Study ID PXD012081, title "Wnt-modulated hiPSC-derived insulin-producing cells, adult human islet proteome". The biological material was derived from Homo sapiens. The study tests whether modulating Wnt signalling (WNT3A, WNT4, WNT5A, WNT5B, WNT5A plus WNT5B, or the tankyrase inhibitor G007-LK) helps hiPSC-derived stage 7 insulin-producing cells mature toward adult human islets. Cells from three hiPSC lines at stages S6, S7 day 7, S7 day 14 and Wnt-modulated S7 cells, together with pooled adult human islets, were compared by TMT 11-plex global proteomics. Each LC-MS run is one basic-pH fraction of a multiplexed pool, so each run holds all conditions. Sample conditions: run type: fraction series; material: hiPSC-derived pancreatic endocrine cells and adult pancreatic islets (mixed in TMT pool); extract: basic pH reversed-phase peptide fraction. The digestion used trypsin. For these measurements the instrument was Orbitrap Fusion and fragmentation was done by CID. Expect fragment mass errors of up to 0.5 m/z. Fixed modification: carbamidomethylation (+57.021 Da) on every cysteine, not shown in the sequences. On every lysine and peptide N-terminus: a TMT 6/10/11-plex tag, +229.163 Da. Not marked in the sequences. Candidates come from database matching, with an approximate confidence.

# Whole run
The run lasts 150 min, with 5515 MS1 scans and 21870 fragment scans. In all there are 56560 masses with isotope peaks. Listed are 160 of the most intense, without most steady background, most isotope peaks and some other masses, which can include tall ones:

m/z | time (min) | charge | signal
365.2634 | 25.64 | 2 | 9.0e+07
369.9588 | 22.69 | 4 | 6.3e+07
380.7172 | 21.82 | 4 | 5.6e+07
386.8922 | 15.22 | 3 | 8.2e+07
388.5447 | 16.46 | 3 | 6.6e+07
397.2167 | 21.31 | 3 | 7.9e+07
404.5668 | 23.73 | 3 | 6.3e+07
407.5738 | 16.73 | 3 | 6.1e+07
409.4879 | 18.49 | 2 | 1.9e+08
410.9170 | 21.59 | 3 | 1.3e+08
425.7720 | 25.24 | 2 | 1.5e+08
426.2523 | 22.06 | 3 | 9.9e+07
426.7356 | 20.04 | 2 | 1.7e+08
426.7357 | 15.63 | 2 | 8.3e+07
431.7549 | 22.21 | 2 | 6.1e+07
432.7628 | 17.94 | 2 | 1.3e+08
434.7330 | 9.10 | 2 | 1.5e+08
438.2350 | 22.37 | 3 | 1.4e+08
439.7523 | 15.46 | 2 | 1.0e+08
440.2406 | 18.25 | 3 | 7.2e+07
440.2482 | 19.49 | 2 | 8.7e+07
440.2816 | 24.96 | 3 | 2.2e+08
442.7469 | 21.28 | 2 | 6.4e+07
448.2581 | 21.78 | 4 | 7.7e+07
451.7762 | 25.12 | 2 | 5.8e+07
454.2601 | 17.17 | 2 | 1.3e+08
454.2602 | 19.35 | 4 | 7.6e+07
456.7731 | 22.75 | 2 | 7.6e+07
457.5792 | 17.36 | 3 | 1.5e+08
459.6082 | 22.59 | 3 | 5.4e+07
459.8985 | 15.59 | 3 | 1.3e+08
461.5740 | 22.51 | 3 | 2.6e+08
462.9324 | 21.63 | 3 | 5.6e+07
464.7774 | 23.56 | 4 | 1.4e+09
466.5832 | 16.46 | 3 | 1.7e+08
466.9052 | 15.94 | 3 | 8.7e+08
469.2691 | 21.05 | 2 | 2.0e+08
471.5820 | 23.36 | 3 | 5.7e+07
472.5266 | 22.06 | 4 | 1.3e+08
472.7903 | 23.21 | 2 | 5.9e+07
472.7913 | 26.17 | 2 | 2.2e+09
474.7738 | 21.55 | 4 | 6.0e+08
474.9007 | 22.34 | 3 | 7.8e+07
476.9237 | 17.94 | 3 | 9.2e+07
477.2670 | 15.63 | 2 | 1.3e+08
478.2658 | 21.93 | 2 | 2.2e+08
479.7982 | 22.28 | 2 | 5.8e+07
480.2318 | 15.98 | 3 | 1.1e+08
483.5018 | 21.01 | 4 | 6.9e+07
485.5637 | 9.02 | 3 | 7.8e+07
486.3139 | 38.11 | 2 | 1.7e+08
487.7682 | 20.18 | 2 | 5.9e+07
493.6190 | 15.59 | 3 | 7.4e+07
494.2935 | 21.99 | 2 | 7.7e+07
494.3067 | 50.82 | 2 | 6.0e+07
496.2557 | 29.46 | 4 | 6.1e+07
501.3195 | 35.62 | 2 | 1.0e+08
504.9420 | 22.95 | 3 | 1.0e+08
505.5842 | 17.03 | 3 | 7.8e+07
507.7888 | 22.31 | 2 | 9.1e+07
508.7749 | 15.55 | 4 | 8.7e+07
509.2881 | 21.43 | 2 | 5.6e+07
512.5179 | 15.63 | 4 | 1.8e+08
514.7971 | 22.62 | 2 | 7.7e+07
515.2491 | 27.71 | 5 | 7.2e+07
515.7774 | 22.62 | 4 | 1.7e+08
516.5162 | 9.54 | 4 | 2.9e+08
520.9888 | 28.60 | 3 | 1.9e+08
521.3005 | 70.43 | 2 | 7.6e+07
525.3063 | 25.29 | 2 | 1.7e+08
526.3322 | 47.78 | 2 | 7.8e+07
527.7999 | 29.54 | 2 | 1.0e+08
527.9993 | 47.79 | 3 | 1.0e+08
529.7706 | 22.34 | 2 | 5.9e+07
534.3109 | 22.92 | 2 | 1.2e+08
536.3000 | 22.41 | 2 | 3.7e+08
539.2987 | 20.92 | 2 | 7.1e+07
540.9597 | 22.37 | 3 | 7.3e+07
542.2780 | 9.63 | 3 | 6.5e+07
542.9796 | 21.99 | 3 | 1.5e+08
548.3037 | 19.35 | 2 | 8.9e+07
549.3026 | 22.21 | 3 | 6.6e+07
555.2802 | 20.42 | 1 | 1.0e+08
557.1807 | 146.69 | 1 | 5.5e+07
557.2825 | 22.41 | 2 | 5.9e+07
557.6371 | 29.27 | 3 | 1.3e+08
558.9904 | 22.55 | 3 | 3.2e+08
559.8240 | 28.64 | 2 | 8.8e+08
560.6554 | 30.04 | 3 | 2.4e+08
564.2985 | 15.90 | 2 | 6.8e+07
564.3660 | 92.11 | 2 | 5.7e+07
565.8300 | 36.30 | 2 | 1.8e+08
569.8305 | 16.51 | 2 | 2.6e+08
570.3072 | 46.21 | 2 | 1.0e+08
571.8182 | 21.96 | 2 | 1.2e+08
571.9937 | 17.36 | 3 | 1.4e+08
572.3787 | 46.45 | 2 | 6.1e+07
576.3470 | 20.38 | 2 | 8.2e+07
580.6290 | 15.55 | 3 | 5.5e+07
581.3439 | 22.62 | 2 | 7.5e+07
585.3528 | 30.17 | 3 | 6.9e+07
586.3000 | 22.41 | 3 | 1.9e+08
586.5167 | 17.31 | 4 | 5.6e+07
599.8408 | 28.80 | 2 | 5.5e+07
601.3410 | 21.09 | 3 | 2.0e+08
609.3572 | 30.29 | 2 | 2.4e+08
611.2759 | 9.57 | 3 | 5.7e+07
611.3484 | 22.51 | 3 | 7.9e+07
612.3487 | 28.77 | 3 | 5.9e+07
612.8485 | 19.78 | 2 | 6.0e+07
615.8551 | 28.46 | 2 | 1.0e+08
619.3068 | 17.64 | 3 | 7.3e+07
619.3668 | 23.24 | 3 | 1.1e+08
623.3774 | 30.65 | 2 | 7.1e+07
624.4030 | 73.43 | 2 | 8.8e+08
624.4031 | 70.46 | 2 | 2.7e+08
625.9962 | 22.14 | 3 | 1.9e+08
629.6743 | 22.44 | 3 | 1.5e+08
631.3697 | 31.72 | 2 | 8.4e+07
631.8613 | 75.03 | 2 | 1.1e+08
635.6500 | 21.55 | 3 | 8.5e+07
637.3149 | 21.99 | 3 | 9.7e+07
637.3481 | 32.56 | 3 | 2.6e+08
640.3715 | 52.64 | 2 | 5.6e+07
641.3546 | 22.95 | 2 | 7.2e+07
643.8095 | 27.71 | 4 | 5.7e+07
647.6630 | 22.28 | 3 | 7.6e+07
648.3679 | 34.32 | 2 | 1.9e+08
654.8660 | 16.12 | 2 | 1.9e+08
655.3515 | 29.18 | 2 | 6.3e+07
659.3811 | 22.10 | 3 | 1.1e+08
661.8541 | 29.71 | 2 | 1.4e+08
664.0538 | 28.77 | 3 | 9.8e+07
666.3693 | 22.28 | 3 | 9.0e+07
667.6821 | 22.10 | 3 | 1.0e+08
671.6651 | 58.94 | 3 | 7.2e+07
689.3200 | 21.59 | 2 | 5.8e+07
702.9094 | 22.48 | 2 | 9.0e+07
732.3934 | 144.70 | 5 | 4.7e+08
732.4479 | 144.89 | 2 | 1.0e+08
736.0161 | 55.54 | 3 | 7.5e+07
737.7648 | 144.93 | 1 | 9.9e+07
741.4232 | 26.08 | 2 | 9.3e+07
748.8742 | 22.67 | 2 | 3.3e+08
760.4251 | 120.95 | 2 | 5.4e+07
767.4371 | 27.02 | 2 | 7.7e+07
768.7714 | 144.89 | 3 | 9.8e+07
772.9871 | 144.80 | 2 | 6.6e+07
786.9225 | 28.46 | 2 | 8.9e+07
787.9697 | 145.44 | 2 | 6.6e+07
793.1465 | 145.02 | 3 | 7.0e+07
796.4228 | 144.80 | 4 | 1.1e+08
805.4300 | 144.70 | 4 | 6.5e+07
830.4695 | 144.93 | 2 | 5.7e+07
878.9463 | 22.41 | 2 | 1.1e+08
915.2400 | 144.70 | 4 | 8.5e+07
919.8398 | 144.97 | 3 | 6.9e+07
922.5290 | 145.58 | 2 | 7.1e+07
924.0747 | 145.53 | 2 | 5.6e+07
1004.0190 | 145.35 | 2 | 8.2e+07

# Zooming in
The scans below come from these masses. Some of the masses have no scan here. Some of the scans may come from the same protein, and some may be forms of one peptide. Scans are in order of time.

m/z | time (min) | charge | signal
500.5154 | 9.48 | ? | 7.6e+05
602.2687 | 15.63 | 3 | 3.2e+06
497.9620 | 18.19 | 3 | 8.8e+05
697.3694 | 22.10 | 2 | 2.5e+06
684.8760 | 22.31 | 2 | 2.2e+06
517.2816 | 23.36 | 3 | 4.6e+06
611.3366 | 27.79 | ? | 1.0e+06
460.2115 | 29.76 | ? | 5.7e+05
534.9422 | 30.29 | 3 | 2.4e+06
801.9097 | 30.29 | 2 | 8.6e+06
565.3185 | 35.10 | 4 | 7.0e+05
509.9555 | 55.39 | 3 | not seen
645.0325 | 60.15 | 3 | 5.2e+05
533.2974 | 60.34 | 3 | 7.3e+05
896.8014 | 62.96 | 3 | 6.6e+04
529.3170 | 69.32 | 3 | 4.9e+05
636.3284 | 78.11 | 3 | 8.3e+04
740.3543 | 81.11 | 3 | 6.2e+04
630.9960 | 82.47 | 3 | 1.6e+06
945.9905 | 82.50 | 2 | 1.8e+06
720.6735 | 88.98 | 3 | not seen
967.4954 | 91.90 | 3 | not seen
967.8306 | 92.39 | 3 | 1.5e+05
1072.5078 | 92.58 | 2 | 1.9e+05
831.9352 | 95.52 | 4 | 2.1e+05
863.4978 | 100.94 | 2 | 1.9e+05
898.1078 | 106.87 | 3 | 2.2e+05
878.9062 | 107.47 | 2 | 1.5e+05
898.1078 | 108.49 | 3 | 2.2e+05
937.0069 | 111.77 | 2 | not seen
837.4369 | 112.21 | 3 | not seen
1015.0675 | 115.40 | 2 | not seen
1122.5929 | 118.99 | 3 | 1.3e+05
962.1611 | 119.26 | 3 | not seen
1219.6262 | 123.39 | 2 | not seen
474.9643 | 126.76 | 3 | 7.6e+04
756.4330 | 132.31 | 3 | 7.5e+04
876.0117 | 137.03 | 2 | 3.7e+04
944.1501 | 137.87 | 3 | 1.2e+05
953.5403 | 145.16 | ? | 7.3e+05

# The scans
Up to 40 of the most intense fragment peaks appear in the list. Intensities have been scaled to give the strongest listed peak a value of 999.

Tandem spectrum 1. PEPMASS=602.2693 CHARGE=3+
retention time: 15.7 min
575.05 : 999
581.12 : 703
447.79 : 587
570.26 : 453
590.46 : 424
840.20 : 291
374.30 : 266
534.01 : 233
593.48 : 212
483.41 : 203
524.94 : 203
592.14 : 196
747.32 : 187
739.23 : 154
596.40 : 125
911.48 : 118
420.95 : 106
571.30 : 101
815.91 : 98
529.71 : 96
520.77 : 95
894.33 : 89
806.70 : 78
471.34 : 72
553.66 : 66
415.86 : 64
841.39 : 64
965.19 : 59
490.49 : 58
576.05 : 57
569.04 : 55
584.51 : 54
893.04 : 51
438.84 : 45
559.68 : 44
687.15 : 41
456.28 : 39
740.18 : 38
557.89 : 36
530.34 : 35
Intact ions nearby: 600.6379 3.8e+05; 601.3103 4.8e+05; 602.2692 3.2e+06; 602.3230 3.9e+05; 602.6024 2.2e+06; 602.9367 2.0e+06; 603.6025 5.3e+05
Candidate sequences:
1. LQEMM(+31.99)ATM(+15.99)CQER (0.20)
2. LQEM(+31.99)MATM(+15.99)CQER (0.20)
The peaks do not settle the modification site.
From: tRNA N6-adenosine threonylcarbamoyltransferase (OSGEP, Q9NPF4), if the peptide is right
Annotation, taking the likeliest candidate:
y6: 840.20
b7++: 534.01
b6++: 483.41
b7-H2O++: 524.94
y4: 592.14
y5: 739.23
parent-H2O+++: 596.40
y7: 911.48
y6++: 420.95
b11++: 815.91
b5: 894.33
b2: 471.34
y6 M+1: 841.39
b9++: 687.15
y7++: 456.28
y5 M+1: 740.18

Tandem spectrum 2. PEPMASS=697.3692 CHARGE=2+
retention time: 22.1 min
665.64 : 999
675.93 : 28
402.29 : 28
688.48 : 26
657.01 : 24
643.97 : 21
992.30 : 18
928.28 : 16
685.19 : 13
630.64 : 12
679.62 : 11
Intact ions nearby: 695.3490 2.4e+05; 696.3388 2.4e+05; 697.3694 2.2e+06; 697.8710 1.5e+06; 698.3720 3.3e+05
Candidate sequences:
1. GDSQTM(+15.99)LLQR (0.60)
From: Serine/threonine-protein kinase LMTK2 (LMTK2, Q8IWU2), if the peptide is right
Annotation:
b2: 402.29
parent-H2O++: 688.48

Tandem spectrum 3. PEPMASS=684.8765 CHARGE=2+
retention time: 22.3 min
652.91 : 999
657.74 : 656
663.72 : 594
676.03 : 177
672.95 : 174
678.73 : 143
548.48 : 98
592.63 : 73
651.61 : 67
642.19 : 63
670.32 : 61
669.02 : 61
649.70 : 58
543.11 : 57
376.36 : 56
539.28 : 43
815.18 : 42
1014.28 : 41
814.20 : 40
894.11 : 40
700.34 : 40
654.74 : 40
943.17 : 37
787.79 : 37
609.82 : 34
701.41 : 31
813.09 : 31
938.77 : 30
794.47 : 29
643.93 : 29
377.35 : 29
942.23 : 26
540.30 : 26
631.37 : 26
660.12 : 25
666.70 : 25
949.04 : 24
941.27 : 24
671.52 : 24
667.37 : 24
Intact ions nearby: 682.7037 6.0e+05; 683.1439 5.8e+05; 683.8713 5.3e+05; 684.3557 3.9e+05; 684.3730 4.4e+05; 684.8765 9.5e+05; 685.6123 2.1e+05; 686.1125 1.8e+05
Candidate sequences:
1. DSM(+15.99)LETAK (0.50)
From: Calcineurin-binding protein cabin-1 (CABIN1, Q9Y6J0), if the peptide is right
Annotation:
parent-H2O++: 676.03
y3: 548.48
y1: 376.36

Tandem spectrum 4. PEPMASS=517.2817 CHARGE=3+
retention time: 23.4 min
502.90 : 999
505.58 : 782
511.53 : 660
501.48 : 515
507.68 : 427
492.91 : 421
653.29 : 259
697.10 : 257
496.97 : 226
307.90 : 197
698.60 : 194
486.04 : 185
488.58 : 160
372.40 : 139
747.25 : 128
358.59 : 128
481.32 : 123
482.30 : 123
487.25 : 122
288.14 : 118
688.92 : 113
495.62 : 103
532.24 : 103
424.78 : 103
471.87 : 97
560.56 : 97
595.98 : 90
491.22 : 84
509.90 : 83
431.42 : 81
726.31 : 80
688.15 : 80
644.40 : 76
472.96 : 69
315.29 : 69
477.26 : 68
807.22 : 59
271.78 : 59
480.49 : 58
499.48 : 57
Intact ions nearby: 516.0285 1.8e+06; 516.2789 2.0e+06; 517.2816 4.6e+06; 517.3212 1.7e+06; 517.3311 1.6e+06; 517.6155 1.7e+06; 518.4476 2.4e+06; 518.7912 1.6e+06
Candidate sequences:
1. LRDEFQTANAR (0.99)
From: Protein GREB1 (GREB1, Q4ZG55)
Annotation:
parent-H2O+++: 511.53
b9++: 653.29
b3++: 307.90
b4++: 372.40
b2-H2O: 481.32
y5: 532.24
b7++: 560.56
b8++: 595.98
b6++: 509.90
y4: 431.42
b4-NH3: 726.31
a1: 315.29
y7: 807.22
b2: 499.48

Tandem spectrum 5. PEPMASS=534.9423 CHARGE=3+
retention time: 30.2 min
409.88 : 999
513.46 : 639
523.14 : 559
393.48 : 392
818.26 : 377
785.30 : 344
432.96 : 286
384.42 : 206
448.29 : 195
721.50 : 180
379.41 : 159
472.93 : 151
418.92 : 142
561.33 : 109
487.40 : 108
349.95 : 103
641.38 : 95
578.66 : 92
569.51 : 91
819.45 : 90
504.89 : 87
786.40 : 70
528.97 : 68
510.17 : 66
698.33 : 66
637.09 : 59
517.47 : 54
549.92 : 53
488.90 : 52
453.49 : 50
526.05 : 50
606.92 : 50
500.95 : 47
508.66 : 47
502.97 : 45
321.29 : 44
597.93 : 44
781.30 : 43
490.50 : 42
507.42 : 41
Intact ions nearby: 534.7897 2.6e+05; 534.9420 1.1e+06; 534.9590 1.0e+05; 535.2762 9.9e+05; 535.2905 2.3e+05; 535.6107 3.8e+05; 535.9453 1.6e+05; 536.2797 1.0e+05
Candidate sequences:
1. VTGPGGSPCLGSER (0.99)
From: Protein lin-28 homolog B (LIN28B, Q6ZN17)
Annotation:
y7++: 409.88
b7++: 393.48
y7: 818.26
b7: 785.30
b8-H2O++: 432.96
b7-H2O++: 384.42
y4: 448.29
y6: 721.50
y9-H2O++: 472.93
y5: 561.33
b3: 487.40
b6++: 349.95
b5: 641.38
b10-H2O++: 569.51
y7 M+1: 819.45
b7 M+1: 786.40
y10++: 510.17
b6: 698.33
y8++: 453.49
b11++: 606.92
b11-H2O++: 597.93

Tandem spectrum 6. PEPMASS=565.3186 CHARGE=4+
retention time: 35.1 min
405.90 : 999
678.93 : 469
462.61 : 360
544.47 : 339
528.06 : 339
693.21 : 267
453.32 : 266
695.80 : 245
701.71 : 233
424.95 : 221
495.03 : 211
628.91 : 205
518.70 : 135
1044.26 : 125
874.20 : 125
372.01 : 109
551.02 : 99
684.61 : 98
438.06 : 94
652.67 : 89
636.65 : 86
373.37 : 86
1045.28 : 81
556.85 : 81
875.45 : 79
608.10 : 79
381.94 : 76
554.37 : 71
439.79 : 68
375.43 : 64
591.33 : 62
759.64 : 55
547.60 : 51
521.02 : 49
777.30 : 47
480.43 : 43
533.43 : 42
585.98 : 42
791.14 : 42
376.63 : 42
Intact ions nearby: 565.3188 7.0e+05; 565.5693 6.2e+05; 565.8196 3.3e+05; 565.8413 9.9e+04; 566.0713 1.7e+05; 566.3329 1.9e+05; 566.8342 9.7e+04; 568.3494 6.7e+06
Candidate sequences:
1. QRLDKDGIPVSSEAER (0.99)
From: Endoplasmic reticulum-Golgi intermediate compartment protein 3 (ERGIC3, Q9Y282)
Annotation:
b8+++: 462.61
b10+++: 528.06
b8++: 693.21
y8: 874.20
b4++: 372.01
y8++: 438.06
b14+++: 652.67
b7++: 636.65
b11+++: 556.85
b6++: 608.10
y3: 375.43
y5: 591.33
y7: 777.30
b10++: 791.14

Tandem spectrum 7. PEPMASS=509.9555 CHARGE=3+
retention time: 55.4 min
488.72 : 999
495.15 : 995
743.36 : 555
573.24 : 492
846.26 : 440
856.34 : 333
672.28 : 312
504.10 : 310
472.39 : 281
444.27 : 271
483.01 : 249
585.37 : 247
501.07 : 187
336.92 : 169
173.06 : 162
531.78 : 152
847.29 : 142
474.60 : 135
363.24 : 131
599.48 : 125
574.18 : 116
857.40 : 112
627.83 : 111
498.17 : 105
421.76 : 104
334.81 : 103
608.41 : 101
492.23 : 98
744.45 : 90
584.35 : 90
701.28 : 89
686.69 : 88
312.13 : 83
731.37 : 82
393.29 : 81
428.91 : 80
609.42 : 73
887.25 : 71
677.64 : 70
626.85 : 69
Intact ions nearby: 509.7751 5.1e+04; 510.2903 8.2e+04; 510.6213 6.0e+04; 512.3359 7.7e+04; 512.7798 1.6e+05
Candidate sequences:
1. LLETGLVNM(+15.99)HR (0.99)
From: Protein MON2 homolog (MON2, Q7Z3U7)
Annotation:
b5: 743.36
y4: 573.24
y5: 672.28
parent-H2O+++: 504.10
y8++: 472.39
b3: 585.37
y5++: 336.92
b5-H2O++: 363.24
y4 M+1: 574.18
y7++: 421.76
b5 M+1: 744.45
y10-H2O++: 584.35
y2: 312.13
y6++: 393.29
b6++: 428.91
b10++: 677.64

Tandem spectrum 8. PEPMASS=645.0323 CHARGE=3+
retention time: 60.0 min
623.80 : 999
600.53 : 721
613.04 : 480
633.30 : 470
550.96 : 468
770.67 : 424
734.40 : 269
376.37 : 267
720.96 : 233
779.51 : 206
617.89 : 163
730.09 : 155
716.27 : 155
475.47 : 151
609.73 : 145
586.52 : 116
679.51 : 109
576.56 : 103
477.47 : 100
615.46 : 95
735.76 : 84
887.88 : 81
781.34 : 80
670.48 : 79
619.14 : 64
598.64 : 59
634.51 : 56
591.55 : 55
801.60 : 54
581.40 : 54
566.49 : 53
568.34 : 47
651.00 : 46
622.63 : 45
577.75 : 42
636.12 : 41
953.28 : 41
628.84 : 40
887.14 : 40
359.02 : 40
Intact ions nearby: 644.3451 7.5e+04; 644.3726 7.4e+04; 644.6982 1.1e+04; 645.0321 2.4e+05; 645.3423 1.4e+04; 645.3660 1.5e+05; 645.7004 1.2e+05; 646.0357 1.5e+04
Candidate sequences:
1. HTLSIGDM(+15.99)VTGTVK (0.99)
From: Protein RRP5 homolog (PDCD11, Q14690)
Annotation:
b9++: 600.53
y4 or y10++: 633.30
b8++: 550.96
b13-H2O++: 770.67
y5: 734.40
y1: 376.37
b12-H2O++: 720.96
b13++: 779.51
b12++: 730.09
y2: 475.47
b11++: 679.51
y3: 576.56
b7++: 477.47
y4-H2O: 615.46
b5: 781.34
b11-H2O++: 670.48
b3: 581.40
b10++: 651.00
y3 M+1: 577.75

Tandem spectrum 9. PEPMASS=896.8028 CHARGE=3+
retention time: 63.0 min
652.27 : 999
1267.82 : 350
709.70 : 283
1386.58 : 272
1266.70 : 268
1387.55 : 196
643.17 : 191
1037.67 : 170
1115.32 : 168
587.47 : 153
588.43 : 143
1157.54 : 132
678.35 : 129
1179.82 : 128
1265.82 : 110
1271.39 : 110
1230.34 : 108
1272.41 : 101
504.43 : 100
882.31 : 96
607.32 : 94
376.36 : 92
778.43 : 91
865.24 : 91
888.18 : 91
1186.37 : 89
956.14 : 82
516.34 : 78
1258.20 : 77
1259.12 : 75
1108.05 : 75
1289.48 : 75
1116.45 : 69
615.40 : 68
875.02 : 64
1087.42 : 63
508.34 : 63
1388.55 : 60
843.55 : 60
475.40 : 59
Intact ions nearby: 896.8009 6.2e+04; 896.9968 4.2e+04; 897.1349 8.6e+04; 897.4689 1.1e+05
Candidate sequences:
1. TGQVYYNTDDEREGGSVLVK (0.99)
From: Grainyhead-like protein 2 homolog (GRHL2, Q6ISB3)
Annotation:
y10++: 652.27
y11++: 709.70
b10: 1386.58
b10 M+1: 1387.55
y16++: 1037.67
y9++ or a4: 587.47
b19++: 1157.54
y19++: 1179.82
b9: 1271.39
b9 M+1: 1272.41
y1: 376.36
b5: 778.43
y15++: 956.14
b3: 516.34
b4: 615.40
y17++: 1087.42
y2: 475.40

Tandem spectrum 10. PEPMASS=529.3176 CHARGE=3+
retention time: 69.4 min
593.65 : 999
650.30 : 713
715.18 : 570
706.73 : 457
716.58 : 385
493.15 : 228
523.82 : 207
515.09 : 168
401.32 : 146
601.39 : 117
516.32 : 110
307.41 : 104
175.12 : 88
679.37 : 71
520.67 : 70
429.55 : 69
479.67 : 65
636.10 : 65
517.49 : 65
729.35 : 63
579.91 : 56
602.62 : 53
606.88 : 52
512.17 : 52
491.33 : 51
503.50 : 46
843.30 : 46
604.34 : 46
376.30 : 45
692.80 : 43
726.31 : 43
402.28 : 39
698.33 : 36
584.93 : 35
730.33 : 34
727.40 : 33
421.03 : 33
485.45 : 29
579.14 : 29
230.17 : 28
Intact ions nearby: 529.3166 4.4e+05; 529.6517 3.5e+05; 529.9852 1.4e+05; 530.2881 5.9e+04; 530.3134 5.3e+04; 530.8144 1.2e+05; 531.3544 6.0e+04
Candidate sequences:
1. FRPLNQAEILR (0.99)
From: Kinesin heavy chain isoform 5A (KIF5A, Q12840)
Annotation:
b8++: 593.65
b9++: 650.30
b10++: 706.73
b6++: 493.15
y3: 401.32
y5: 601.39
y1: 175.12
b5++: 429.55
y6: 729.35
y3 M+1: 402.28
y6 M+1: 730.33

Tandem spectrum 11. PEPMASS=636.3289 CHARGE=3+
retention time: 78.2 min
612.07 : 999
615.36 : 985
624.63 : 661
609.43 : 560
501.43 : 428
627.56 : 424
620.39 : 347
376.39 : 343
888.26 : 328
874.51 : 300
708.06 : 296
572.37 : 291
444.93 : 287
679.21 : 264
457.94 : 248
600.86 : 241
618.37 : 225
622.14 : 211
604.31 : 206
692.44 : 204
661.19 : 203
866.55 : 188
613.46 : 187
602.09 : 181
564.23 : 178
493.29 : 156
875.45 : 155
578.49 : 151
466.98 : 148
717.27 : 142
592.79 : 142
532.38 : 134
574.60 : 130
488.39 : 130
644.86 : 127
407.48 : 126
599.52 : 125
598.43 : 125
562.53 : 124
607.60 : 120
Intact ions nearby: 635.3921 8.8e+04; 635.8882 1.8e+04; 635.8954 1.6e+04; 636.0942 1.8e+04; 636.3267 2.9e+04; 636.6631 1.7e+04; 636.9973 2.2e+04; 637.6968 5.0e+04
Candidate sequences:
1. NW(+15.99)VSVTSPVQASACR (0.30)
From: Pancreatic secretory granule membrane major glycoprotein GP2 (GP2, P55259), if the peptide is right
Annotation:
b7-H2O++: 501.43
y8: 888.26
b11++: 708.06
y8++: 444.93
y6: 692.44
y5: 564.23
y4: 493.29
y9++: 488.39
b9-H2O++: 599.52

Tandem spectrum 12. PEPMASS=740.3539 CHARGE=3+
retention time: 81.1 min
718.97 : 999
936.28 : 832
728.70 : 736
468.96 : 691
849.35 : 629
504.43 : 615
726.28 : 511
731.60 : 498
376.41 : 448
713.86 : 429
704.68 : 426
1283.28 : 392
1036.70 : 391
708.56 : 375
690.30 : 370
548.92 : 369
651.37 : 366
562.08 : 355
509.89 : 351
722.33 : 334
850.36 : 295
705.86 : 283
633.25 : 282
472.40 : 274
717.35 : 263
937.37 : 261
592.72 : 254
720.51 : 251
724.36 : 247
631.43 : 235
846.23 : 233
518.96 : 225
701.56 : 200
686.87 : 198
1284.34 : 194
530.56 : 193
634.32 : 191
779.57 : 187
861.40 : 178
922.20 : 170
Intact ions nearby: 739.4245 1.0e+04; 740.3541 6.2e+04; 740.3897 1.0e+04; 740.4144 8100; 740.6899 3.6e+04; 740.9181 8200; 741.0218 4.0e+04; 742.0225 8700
Candidate sequences:
1. VCCGGSWSCPSTFQK (0.99)
From: Uncharacterized protein C11orf52 (C11orf52, Q96A22)
Annotation:
y6: 936.28
y10++: 728.70
y6++: 468.96
b13-H2O++: 849.35
y2: 504.43
y1: 376.41
y7++: 548.92
y3: 651.37
b8++: 562.08
b7-H2O++: 509.89
b9-H2O++ or y3-H2O: 633.25
y6 M+1: 937.37
y8++: 592.72
b7++: 518.96
b14++: 922.20

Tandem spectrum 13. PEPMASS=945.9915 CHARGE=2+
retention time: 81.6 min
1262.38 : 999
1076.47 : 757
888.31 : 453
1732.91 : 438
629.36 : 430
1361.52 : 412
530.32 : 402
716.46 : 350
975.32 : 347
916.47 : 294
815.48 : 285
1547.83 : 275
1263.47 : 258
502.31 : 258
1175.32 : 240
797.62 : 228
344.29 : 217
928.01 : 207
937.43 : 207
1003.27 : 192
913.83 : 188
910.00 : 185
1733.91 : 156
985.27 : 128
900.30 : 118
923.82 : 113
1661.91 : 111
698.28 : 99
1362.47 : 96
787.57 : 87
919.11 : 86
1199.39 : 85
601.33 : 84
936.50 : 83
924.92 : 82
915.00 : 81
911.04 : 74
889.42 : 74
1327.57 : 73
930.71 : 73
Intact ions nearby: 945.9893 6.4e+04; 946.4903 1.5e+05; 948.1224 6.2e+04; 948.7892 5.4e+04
Candidate sequences:
1. NWVSVTSPVQASACR (0.99)
From: Pancreatic secretory granule membrane major glycoprotein GP2 (GP2, P55259)
Annotation:
y12: 1262.38
y10: 1076.47
y8: 888.31
b3: 629.36
y13: 1361.52
b2: 530.32
b4: 716.46
y9: 975.32
b6: 916.47
b5: 815.48
y14: 1547.83
y12 M+1: 1263.47
a2: 502.31
y11: 1175.32
b1: 344.29
b7: 1003.27
b4-H2O: 698.28
y13 M+1: 1362.47
a5: 787.57
b9: 1199.39
a3: 601.33
y8 M+1: 889.42
b10: 1327.57

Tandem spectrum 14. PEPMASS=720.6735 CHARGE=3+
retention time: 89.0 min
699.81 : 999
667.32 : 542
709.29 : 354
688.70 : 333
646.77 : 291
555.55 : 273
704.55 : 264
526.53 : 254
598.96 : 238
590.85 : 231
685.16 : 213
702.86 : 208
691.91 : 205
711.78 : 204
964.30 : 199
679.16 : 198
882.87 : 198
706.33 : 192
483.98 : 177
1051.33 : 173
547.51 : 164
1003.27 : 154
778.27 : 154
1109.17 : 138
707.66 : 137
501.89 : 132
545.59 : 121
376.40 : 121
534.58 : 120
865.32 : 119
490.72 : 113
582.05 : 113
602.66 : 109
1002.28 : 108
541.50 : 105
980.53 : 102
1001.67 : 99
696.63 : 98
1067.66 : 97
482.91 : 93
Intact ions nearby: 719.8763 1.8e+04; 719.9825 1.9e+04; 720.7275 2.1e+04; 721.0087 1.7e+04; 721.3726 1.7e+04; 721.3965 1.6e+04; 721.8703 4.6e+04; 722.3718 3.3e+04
Candidate sequences:
1. FLCTGGVSPYADP(+15.99)NTCR (0.30)
2. FLCTGGVSP(+15.99)YADPNTCR (0.05)
The peaks do not settle the modification site.
From: Complement factor B (CFB, P00751), if the peptide is right
Annotation, taking the likeliest candidate:
y9++: 555.55
b8++: 526.53
y10++: 598.96
b11++: 691.91
b7: 964.30
b8: 1051.33
y6: 778.27
y9: 1109.17
b6: 865.32

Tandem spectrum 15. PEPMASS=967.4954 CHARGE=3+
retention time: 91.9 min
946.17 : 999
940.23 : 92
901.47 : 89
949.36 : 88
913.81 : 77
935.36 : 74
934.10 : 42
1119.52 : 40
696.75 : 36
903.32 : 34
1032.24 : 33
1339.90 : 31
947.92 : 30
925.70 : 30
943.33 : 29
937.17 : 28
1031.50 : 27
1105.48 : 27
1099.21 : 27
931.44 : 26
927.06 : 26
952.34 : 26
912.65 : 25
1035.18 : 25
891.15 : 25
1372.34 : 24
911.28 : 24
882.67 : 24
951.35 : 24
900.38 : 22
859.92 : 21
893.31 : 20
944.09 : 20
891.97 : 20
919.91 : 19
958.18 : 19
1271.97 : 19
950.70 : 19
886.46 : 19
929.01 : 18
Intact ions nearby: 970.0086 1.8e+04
Candidate sequences:
1. QGSSTSSSPAPVEKPYFPICM(+15.99)R (0.90)
From: Protein MON2 homolog (MON2, Q7Z3U7)
Annotation:
b14++: 901.47
b10: 1119.52
y13++: 927.06
b8: 951.35

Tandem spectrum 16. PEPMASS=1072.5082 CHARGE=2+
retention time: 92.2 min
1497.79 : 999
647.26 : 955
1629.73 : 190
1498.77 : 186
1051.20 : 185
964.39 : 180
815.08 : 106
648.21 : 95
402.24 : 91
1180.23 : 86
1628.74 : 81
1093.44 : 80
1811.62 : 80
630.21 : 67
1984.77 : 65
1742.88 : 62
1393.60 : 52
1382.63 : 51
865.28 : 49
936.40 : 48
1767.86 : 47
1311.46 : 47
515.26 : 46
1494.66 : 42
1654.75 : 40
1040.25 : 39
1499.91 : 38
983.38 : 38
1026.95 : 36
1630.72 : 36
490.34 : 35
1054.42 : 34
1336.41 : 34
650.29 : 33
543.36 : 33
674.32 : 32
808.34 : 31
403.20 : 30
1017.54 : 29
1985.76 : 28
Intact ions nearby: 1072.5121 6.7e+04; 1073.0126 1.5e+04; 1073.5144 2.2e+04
Candidate sequences:
1. FLCTGGVSPYADPNTCR (0.99)
From: Complement factor B (CFB, P00751)
Annotation:
b12: 1497.79
y5: 647.26
b12 M+1: 1498.77
b8: 1051.20
b7: 964.39
y5 M+1: 648.21
y10: 1180.23
y9: 1093.44
y5-NH3: 630.21
y13: 1393.60
b11: 1382.63
b6: 865.28
a7: 936.40
y16: 1767.86
b10: 1311.46
y14: 1494.66
y15: 1654.75
b2: 490.34
y12: 1336.41
b3: 650.29
b5: 808.34

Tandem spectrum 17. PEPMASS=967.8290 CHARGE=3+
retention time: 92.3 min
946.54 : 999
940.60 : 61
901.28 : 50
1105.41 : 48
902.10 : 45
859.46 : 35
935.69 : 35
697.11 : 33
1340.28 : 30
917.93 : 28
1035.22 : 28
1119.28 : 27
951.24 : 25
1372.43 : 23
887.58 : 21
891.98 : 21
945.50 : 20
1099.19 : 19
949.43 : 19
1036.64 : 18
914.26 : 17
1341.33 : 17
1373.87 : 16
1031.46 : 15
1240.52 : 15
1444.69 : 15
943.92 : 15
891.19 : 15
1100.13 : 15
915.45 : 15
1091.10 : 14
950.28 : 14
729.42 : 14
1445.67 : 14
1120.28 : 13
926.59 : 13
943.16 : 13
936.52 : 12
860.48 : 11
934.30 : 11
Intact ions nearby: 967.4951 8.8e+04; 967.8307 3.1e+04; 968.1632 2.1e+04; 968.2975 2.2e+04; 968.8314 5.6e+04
Candidate sequences:
1. QGSSTSSSPAPVEKPYFPICM(+15.99)R as its M+1 isotope (0.65)
2. QGSSTSSSPAPVEKPYFP(+15.99)ICMR as its M+1 isotope (0.10)
The peaks do not settle the modification site.
From: Protein MON2 homolog (MON2, Q7Z3U7), if the peptide is right
Annotation, taking the likeliest candidate:
b14++: 901.28
y13-H2O++: 917.93
b10: 1119.28
b8: 951.24
b10 M+1: 1120.28

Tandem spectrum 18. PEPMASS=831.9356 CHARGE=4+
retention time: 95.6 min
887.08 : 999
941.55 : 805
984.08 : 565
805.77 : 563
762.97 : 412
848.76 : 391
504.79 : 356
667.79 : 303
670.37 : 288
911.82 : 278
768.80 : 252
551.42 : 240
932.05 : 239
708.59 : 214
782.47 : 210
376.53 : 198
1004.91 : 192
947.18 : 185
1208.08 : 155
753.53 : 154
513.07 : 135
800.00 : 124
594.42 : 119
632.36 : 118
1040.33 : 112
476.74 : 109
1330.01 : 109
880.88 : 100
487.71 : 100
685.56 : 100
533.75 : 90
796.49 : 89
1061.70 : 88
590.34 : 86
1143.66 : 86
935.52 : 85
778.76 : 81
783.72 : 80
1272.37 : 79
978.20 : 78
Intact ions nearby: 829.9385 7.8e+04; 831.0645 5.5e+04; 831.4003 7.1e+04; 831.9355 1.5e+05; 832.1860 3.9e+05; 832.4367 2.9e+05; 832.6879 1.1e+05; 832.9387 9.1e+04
Candidate sequences:
1. LLTQHEN(+0.98)IKNEIDNYEEDYQK (0.60)
2. LLTQ(+0.98)HENIKNEIDNYEEDYQK (0.20)
3. LLTQHENIKN(+0.98)EIDNYEEDYQK (0.05)
The peaks do not settle the modification site.
From: Spectrin beta chain, non-erythrocytic 1 (SPTBN1, Q01082)
Annotation, taking the likeliest candidate:
b18+++: 887.08
b19+++: 941.55
b20+++: 984.08
b16+++ or b5-NH3: 805.77
b17+++: 848.76
y2: 504.79
y3: 667.79
b13+++: 670.37
y5: 911.82
b10+++: 551.42
y4: 782.47
y1: 376.53
b13++: 1004.91
b12++: 947.18
b16++: 1208.08
b11+++: 594.42
b6++: 476.74
b18++: 1330.01
b4: 685.56
b14++: 1061.70
b17++: 1272.37
b20-H2O+++: 978.20

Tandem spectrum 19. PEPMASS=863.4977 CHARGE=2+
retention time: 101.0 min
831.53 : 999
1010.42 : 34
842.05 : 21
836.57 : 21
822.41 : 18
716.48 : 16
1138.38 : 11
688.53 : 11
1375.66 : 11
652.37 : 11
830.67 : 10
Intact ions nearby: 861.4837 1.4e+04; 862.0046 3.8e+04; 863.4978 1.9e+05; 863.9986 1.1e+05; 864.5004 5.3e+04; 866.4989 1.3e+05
Candidate sequences:
1. GPGM(+15.99)GAPLVSVAVVAR (0.60)
From: tRNA N6-adenosine threonylcarbamoyltransferase (OSGEP, Q9NPF4), if the peptide is right
Annotation:
y10: 1010.42

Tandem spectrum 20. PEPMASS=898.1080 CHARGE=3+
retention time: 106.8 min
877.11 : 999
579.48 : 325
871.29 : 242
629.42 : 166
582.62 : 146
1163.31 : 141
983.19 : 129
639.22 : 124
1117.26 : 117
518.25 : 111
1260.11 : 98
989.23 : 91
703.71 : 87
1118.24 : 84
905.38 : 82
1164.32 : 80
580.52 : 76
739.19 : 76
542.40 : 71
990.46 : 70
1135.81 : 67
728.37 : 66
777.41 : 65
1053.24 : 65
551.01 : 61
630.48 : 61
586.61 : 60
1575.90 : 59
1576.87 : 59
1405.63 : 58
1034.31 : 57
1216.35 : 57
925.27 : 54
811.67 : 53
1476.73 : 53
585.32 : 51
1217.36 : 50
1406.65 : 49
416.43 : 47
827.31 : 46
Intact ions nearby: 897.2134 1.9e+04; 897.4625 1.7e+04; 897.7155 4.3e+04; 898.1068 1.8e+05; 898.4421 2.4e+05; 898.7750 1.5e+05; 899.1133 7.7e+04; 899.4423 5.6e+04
Candidate sequences:
1. SVYPTQEELEAVQNM(+15.99)VSHTER (0.99)
From: Interleukin enhancer-binding factor 3 (ILF3, Q12906)
Annotation:
b3: 579.48
y5: 629.42
b8++: 582.62
b8: 1163.31
b15++: 983.19
b9++ or y16+++: 639.22
y9: 1117.26
y8: 989.23
b10++: 703.71
y9 M+1: 1118.24
b6: 905.38
b8 M+1: 1164.32
b3 M+1: 580.52
b11++: 739.19
y4: 542.40
y6: 728.37
b5: 777.41
y5 M+1: 630.48
b12: 1575.90
b12 M+1: 1576.87
b10: 1405.63
b7: 1034.31
y10: 1216.35
b11: 1476.73
y10 M+1: 1217.36
b10 M+1: 1406.65
b2: 416.43

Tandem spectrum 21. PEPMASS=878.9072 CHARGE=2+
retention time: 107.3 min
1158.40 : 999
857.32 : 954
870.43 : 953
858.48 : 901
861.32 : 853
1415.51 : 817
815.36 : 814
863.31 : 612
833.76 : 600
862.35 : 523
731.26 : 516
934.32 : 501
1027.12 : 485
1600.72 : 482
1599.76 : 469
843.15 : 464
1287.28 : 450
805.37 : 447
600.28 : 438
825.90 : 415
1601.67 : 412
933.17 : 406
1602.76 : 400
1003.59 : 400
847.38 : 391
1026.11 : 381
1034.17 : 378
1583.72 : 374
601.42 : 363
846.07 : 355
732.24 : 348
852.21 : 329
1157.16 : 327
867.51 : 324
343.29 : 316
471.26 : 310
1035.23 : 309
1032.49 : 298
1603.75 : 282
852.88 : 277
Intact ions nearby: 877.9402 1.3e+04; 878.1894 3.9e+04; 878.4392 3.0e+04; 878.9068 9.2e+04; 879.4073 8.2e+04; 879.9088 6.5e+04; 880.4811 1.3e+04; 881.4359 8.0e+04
Candidate sequences:
1. LQEMMATMCQER (0.99)
From: tRNA N6-adenosine threonylcarbamoyltransferase (OSGEP, Q9NPF4)
Annotation:
b4: 731.26
b3: 600.28
y8: 1026.11
y9: 1157.16
b1: 343.29
b2: 471.26

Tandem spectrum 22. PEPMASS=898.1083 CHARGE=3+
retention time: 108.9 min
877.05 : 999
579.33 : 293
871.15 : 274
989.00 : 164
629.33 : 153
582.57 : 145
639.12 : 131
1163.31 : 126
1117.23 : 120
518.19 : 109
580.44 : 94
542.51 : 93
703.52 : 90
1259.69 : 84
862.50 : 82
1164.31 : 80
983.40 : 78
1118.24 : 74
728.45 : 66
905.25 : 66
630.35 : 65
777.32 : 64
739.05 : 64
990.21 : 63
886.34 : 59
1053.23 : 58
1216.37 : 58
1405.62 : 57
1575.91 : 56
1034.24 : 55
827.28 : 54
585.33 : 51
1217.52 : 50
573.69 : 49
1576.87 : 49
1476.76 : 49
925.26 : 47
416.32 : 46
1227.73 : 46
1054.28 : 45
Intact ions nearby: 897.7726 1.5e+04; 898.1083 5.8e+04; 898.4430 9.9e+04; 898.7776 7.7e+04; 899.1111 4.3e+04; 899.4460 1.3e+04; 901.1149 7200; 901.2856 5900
The same precursor as scan 20, but 2 min later. Recurring here: scan 20's b10++, b11, b11++, b12, y5, y6, y9 and y10.
Candidate sequences:
1. SVYPTQEELEAVQNM(+15.99)VSHTER (0.99)
From: Interleukin enhancer-binding factor 3 (ILF3, Q12906)
Annotation:
b3: 579.33
y5: 629.33
b8++: 582.57
b9++ or y16+++: 639.12
b8: 1163.31
y9: 1117.23
b3 M+1: 580.44
b10++: 703.52
b20++: 1259.69
b8 M+1: 1164.31
y9 M+1: 1118.24
y6: 728.45
b6: 905.25
y5 M+1: 630.35
b5: 777.32
b11++: 739.05
y10: 1216.37
b10: 1405.62
b12: 1575.91
b7: 1034.24
y10 M+1: 1217.52
b12 M+1: 1576.87
b11: 1476.76
b2: 416.32

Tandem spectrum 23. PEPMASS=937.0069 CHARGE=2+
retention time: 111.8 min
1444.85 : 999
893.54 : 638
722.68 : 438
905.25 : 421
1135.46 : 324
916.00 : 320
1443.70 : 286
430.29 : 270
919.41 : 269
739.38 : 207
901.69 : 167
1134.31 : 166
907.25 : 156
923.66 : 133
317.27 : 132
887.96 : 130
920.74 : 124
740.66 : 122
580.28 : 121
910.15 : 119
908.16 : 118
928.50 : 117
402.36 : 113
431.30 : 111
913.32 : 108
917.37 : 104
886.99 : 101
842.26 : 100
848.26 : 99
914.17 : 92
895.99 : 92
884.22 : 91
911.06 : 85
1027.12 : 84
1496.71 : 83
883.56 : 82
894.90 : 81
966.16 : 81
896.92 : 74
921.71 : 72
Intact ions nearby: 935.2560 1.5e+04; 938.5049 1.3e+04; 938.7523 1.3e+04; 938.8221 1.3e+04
Candidate sequences:
1. SIPPDNLSIQEFQR (0.90)
From: Protein MON2 homolog (MON2, Q7Z3U7)
Annotation:
y12++: 722.68
y12: 1443.70
b2: 430.29
b5: 739.38
y7: 907.25
b1: 317.27
a2: 402.36

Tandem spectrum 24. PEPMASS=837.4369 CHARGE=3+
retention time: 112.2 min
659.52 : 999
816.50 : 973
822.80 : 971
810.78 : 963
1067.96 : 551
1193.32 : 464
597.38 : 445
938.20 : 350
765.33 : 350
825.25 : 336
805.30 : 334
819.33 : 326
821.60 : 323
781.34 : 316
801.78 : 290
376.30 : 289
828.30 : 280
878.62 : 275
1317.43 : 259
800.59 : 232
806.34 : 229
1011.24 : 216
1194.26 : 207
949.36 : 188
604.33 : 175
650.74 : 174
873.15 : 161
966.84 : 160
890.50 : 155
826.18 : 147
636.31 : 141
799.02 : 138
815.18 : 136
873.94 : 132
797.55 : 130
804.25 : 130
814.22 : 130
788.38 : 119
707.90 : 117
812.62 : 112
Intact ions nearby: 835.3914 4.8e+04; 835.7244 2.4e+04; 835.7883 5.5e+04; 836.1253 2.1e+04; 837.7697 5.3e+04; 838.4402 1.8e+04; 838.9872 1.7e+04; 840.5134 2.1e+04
Candidate sequences:
1. HAAATFCSNQPFALEM(+15.99)IK (0.99)
From: Rho guanine nucleotide exchange factor 12 (ARHGEF12, Q9NZN5)
Annotation:
b10++: 659.52
b13++: 816.50
b17++: 1067.96
y8: 1193.32
y8++: 597.38
b15++: 938.20
y4: 765.33
b12++: 781.34
y1: 376.30
b6: 828.30
y5: 878.62
b10: 1317.43
b16++: 1011.24
y8 M+1: 1194.26
y6: 949.36
b10-NH3++ or b10-H2O++: 650.74
b14++: 873.15
y3: 636.31
b11++: 707.90

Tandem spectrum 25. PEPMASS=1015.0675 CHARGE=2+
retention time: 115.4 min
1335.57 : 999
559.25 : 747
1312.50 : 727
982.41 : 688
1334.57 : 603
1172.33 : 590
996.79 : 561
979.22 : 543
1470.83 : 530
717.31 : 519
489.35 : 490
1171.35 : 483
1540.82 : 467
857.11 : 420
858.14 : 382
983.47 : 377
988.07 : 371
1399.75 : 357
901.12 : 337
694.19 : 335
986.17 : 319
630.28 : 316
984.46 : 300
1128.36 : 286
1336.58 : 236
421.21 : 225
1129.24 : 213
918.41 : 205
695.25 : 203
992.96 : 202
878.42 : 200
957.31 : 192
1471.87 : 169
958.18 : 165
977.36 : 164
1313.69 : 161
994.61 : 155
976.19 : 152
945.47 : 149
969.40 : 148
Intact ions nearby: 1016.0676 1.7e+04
Candidate sequences:
1. DVDASPSPLSVQDLK (0.90)
From: SURP and G-patch domain-containing protein 1 (SUGP1, Q8IWZ8)
Annotation:
b3: 559.25
y12: 1470.83
b5: 717.31
y2: 489.35
b13: 1540.82
y11: 1399.75
b4: 630.28
y6: 918.41
y12 M+1: 1471.87

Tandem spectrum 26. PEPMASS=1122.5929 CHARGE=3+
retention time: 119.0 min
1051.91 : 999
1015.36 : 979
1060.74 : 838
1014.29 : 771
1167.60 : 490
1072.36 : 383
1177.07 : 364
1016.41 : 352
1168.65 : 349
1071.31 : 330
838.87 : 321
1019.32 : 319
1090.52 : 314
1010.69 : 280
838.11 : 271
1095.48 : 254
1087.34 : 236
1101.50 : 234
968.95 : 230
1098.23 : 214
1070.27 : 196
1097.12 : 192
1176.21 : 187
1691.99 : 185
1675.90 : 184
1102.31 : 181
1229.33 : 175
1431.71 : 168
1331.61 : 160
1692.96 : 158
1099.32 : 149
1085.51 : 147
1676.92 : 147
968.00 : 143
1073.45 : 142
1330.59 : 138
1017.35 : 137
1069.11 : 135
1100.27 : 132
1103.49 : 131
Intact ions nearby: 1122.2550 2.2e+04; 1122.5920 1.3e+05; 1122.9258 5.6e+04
Candidate sequences: no confident match

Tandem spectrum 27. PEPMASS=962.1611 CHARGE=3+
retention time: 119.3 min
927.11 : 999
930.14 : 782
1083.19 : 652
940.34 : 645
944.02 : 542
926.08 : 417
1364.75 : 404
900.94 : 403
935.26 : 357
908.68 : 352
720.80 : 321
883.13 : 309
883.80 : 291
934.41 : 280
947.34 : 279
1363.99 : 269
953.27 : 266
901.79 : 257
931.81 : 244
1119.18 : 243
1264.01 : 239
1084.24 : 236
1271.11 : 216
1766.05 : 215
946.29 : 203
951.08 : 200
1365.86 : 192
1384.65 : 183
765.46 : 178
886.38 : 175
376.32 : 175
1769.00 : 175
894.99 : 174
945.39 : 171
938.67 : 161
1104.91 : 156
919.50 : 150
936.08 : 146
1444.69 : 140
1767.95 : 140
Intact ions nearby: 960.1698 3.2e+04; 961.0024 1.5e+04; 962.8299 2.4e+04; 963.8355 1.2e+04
Candidate sequences:
1. QGSSTSSSPAPVEKPYFPICMR (0.90)
From: Protein MON2 homolog (MON2, Q7Z3U7)
Annotation:
y8: 1083.19
y9++: 720.80
y12++: 883.13
b10: 1119.18
y21++: 1264.01
y8 M+1: 1084.24
b8: 951.08
b17++: 1104.91
b13: 1444.69

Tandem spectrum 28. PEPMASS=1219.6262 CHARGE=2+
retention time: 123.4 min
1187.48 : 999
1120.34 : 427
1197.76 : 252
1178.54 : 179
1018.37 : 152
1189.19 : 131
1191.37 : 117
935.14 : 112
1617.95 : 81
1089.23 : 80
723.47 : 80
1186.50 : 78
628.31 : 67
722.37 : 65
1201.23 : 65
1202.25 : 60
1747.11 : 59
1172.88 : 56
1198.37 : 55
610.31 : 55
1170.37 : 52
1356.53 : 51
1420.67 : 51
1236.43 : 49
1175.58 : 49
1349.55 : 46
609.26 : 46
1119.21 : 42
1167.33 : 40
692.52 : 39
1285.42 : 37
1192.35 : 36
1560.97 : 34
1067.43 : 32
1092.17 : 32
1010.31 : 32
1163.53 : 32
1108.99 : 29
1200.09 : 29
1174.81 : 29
Candidate sequences:
1. TVM(+15.99)DEGPQVFAPLSEESK (0.90)
From: Centromere/kinetochore protein zw10 homolog (ZW10, O43264)
Annotation:
y7: 1018.37
y13: 1617.95
y8: 1089.23
b11: 1420.67
y9: 1236.43
b10: 1349.55

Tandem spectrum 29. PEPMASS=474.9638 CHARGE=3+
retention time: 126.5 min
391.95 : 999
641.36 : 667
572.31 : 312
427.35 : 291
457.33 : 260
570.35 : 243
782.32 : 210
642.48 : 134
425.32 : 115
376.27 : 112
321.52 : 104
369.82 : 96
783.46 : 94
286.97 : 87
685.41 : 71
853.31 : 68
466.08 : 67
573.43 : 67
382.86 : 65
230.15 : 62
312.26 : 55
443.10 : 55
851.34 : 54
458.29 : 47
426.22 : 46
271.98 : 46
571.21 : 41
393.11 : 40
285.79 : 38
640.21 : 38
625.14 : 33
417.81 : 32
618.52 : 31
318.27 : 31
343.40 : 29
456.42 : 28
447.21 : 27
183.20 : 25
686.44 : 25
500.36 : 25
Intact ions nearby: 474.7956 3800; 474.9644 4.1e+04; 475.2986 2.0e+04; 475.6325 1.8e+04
Candidate sequences:
1. NLIAPIFLHR (0.99)
From: Polycomb protein SUZ12 (SUZ12, Q15022)
Annotation:
y6++: 391.95
b4: 641.36
y4: 572.31
y7++: 427.35
b2: 457.33
b3: 570.35
y6: 782.32
b4 M+1: 642.48
y3: 425.32
b4++: 321.52
b5++: 369.82
y6 M+1: 783.46
y4++: 286.97
y5: 685.41
y4 M+1: 573.43
y2: 312.26
b2 M+1: 458.29
b3 M+1: 571.21
b9++: 625.14
y5++: 343.40
y5 M+1: 686.44

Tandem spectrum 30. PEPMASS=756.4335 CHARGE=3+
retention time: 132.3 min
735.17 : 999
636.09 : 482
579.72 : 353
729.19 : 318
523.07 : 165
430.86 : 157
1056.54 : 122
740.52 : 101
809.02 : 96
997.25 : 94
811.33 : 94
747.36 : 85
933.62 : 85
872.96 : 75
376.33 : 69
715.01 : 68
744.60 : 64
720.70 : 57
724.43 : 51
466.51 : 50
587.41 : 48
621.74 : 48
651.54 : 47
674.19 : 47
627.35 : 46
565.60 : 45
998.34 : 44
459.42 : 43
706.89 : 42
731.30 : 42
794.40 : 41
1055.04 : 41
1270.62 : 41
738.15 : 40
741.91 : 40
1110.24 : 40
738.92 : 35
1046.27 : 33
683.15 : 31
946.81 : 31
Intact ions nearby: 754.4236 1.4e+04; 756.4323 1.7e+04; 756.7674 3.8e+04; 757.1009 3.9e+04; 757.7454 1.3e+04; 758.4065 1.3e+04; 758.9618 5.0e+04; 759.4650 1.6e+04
Candidate sequences:
1. SAKDALLLWCQM(+15.99)K (0.99)
From: Spectrin beta chain, non-erythrocytic 1 (SPTBN1, Q01082) (or a close relative)
Annotation:
b8++: 636.09
b7++: 579.72
b9++: 729.19
y2 or b6++: 523.07
b4++: 430.86
b10++: 809.02
y5: 997.25
y4: 811.33
b11++: 872.96
y1: 376.33
b5++: 466.51
y5 M+1: 998.34
y4-NH3: 794.40
b8: 1270.62

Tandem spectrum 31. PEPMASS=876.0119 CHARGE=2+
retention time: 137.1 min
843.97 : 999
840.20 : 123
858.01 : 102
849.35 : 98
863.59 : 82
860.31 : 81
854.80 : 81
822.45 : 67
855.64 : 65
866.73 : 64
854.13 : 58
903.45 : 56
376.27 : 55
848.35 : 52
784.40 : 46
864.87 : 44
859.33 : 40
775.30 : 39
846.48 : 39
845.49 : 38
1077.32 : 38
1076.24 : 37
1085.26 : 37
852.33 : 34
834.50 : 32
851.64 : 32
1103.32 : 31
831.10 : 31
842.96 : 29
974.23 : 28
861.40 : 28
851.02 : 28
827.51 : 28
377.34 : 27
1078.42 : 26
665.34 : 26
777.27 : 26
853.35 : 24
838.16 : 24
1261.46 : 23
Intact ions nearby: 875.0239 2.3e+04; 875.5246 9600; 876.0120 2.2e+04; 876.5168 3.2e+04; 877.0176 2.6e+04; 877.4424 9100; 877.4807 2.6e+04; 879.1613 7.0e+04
Candidate sequences:
1. M(+15.99)ISAEAPVLFAK (0.90)
From: Nuclear transcription factor Y subunit gamma (NFYC, Q13952)
Annotation:
y6: 903.45
y1: 376.27
b6: 848.35
b5: 777.27

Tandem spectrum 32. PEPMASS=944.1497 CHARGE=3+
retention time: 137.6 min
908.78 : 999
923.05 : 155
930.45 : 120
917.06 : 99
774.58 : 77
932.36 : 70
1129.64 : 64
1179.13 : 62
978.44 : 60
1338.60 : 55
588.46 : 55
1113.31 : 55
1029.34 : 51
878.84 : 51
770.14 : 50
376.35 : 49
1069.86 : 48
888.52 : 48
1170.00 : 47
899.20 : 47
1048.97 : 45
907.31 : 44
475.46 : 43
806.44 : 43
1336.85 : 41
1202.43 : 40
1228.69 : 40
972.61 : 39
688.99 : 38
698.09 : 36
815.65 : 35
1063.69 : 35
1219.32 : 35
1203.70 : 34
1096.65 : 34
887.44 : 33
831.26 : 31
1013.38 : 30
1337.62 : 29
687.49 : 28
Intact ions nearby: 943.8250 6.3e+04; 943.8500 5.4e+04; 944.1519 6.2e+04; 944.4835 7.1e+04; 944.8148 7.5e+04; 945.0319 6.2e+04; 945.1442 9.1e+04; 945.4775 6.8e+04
Candidate sequences:
1. DTFTHTPSYDM(+15.99)SPAM(+15.99)LSVLVK (0.99)
From: Rhophilin-2 (RHPN2, Q8IUC4)
Annotation:
y5: 774.58
b6: 932.36
y3: 588.46
y1: 376.35
b14++: 899.20
y2: 475.46
b15++: 972.61
b10++: 698.09
b5: 831.26
y4: 687.49

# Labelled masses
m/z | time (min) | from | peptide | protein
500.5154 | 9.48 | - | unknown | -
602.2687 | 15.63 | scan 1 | LQEMM(+31.99)ATM(+15.99)CQER (only a guess) | OSGEP, if the peptide is right
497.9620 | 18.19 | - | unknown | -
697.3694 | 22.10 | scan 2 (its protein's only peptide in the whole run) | GDSQTM(+15.99)LLQR (uncertain) | LMTK2, if the peptide is right (rests on one peptide)
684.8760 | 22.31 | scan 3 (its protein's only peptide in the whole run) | DSM(+15.99)LETAK (only a guess) | CABIN1, if the peptide is right (rests on one peptide)
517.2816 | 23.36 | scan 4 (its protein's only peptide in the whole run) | LRDEFQTANAR | GREB1 (rests on one peptide)
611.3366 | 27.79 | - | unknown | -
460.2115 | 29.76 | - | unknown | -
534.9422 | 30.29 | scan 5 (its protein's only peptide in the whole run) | VTGPGGSPCLGSER | LIN28B (rests on one peptide)
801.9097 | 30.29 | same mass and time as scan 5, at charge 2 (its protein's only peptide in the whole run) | VTGPGGSPCLGSER | LIN28B (rests on one peptide)
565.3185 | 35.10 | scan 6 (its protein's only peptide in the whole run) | QRLDKDGIPVSSEAER | ERGIC3 (rests on one peptide)
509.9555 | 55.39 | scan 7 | LLETGLVNM(+15.99)HR | MON2
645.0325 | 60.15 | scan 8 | HTLSIGDM(+15.99)VTGTVK | PDCD11
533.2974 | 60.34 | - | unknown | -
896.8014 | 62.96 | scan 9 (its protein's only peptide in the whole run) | TGQVYYNTDDEREGGSVLVK | GRHL2 (rests on one peptide)
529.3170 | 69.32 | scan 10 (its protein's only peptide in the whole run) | FRPLNQAEILR | KIF5A (rests on one peptide)
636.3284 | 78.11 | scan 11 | NW(+15.99)VSVTSPVQASACR (only a guess) | GP2, if the peptide is right
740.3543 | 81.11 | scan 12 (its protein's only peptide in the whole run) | VCCGGSWSCPSTFQK | C11orf52 (rests on one peptide)
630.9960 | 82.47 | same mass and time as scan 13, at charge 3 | NWVSVTSPVQASACR | GP2
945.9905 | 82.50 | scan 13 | NWVSVTSPVQASACR | GP2
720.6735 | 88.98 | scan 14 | FLCTGGVSPYADP(+15.99)NTCR (only a guess) | CFB, if the peptide is right
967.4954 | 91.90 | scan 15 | QGSSTSSSPAPVEKPYFPICM(+15.99)R | MON2
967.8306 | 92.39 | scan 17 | QGSSTSSSPAPVEKPYFPICM(+15.99)R as its M+1 isotope (uncertain) | MON2, if the peptide is right
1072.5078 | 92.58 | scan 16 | FLCTGGVSPYADPNTCR | CFB
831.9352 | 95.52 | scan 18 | LLTQHEN(+0.98)IKNEIDNYEEDYQK (site uncertain) | SPTBN1
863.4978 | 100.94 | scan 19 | GPGM(+15.99)GAPLVSVAVVAR (uncertain) | OSGEP, if the peptide is right
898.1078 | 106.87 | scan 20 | SVYPTQEELEAVQNM(+15.99)VSHTER | ILF3
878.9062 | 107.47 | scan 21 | LQEMMATMCQER | OSGEP
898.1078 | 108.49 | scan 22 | SVYPTQEELEAVQNM(+15.99)VSHTER | ILF3
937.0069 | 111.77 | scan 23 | SIPPDNLSIQEFQR | MON2
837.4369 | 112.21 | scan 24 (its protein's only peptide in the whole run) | HAAATFCSNQPFALEM(+15.99)IK | ARHGEF12 (rests on one peptide)
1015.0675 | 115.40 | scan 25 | DVDASPSPLSVQDLK | SUGP1
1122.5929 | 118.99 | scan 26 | unknown | -
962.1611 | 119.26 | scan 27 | QGSSTSSSPAPVEKPYFPICMR | MON2
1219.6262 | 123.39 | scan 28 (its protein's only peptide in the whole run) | TVM(+15.99)DEGPQVFAPLSEESK | ZW10 (rests on one peptide)
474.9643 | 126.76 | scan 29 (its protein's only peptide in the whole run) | NLIAPIFLHR | SUZ12 (rests on one peptide)
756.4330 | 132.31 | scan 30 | SAKDALLLWCQM(+15.99)K | SPTBN1 (or a close relative)
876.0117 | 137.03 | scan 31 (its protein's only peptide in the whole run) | M(+15.99)ISAEAPVLFAK | NFYC (rests on one peptide)
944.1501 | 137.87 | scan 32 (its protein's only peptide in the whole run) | DTFTHTPSYDM(+15.99)SPAM(+15.99)LSVLVK | RHPN2 (rests on one peptide)
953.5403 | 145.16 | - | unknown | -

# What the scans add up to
- Scans 7, 15, 23 and 27: 3 peptides of Protein MON2 homolog (MON2, Q7Z3U7). These scans cover residues 291-312, 798-808 and 1505-1518 of its 1717 residues. Scan 17 may belong here too.
- Scans 18 and 30: 2 peptides of Spectrin beta chain, non-erythrocytic 1 (SPTBN1, Q01082). These scans cover residues 174-186 and 1100-1120 of its 2364 residues. 1 of the peptides could also come from a close relative.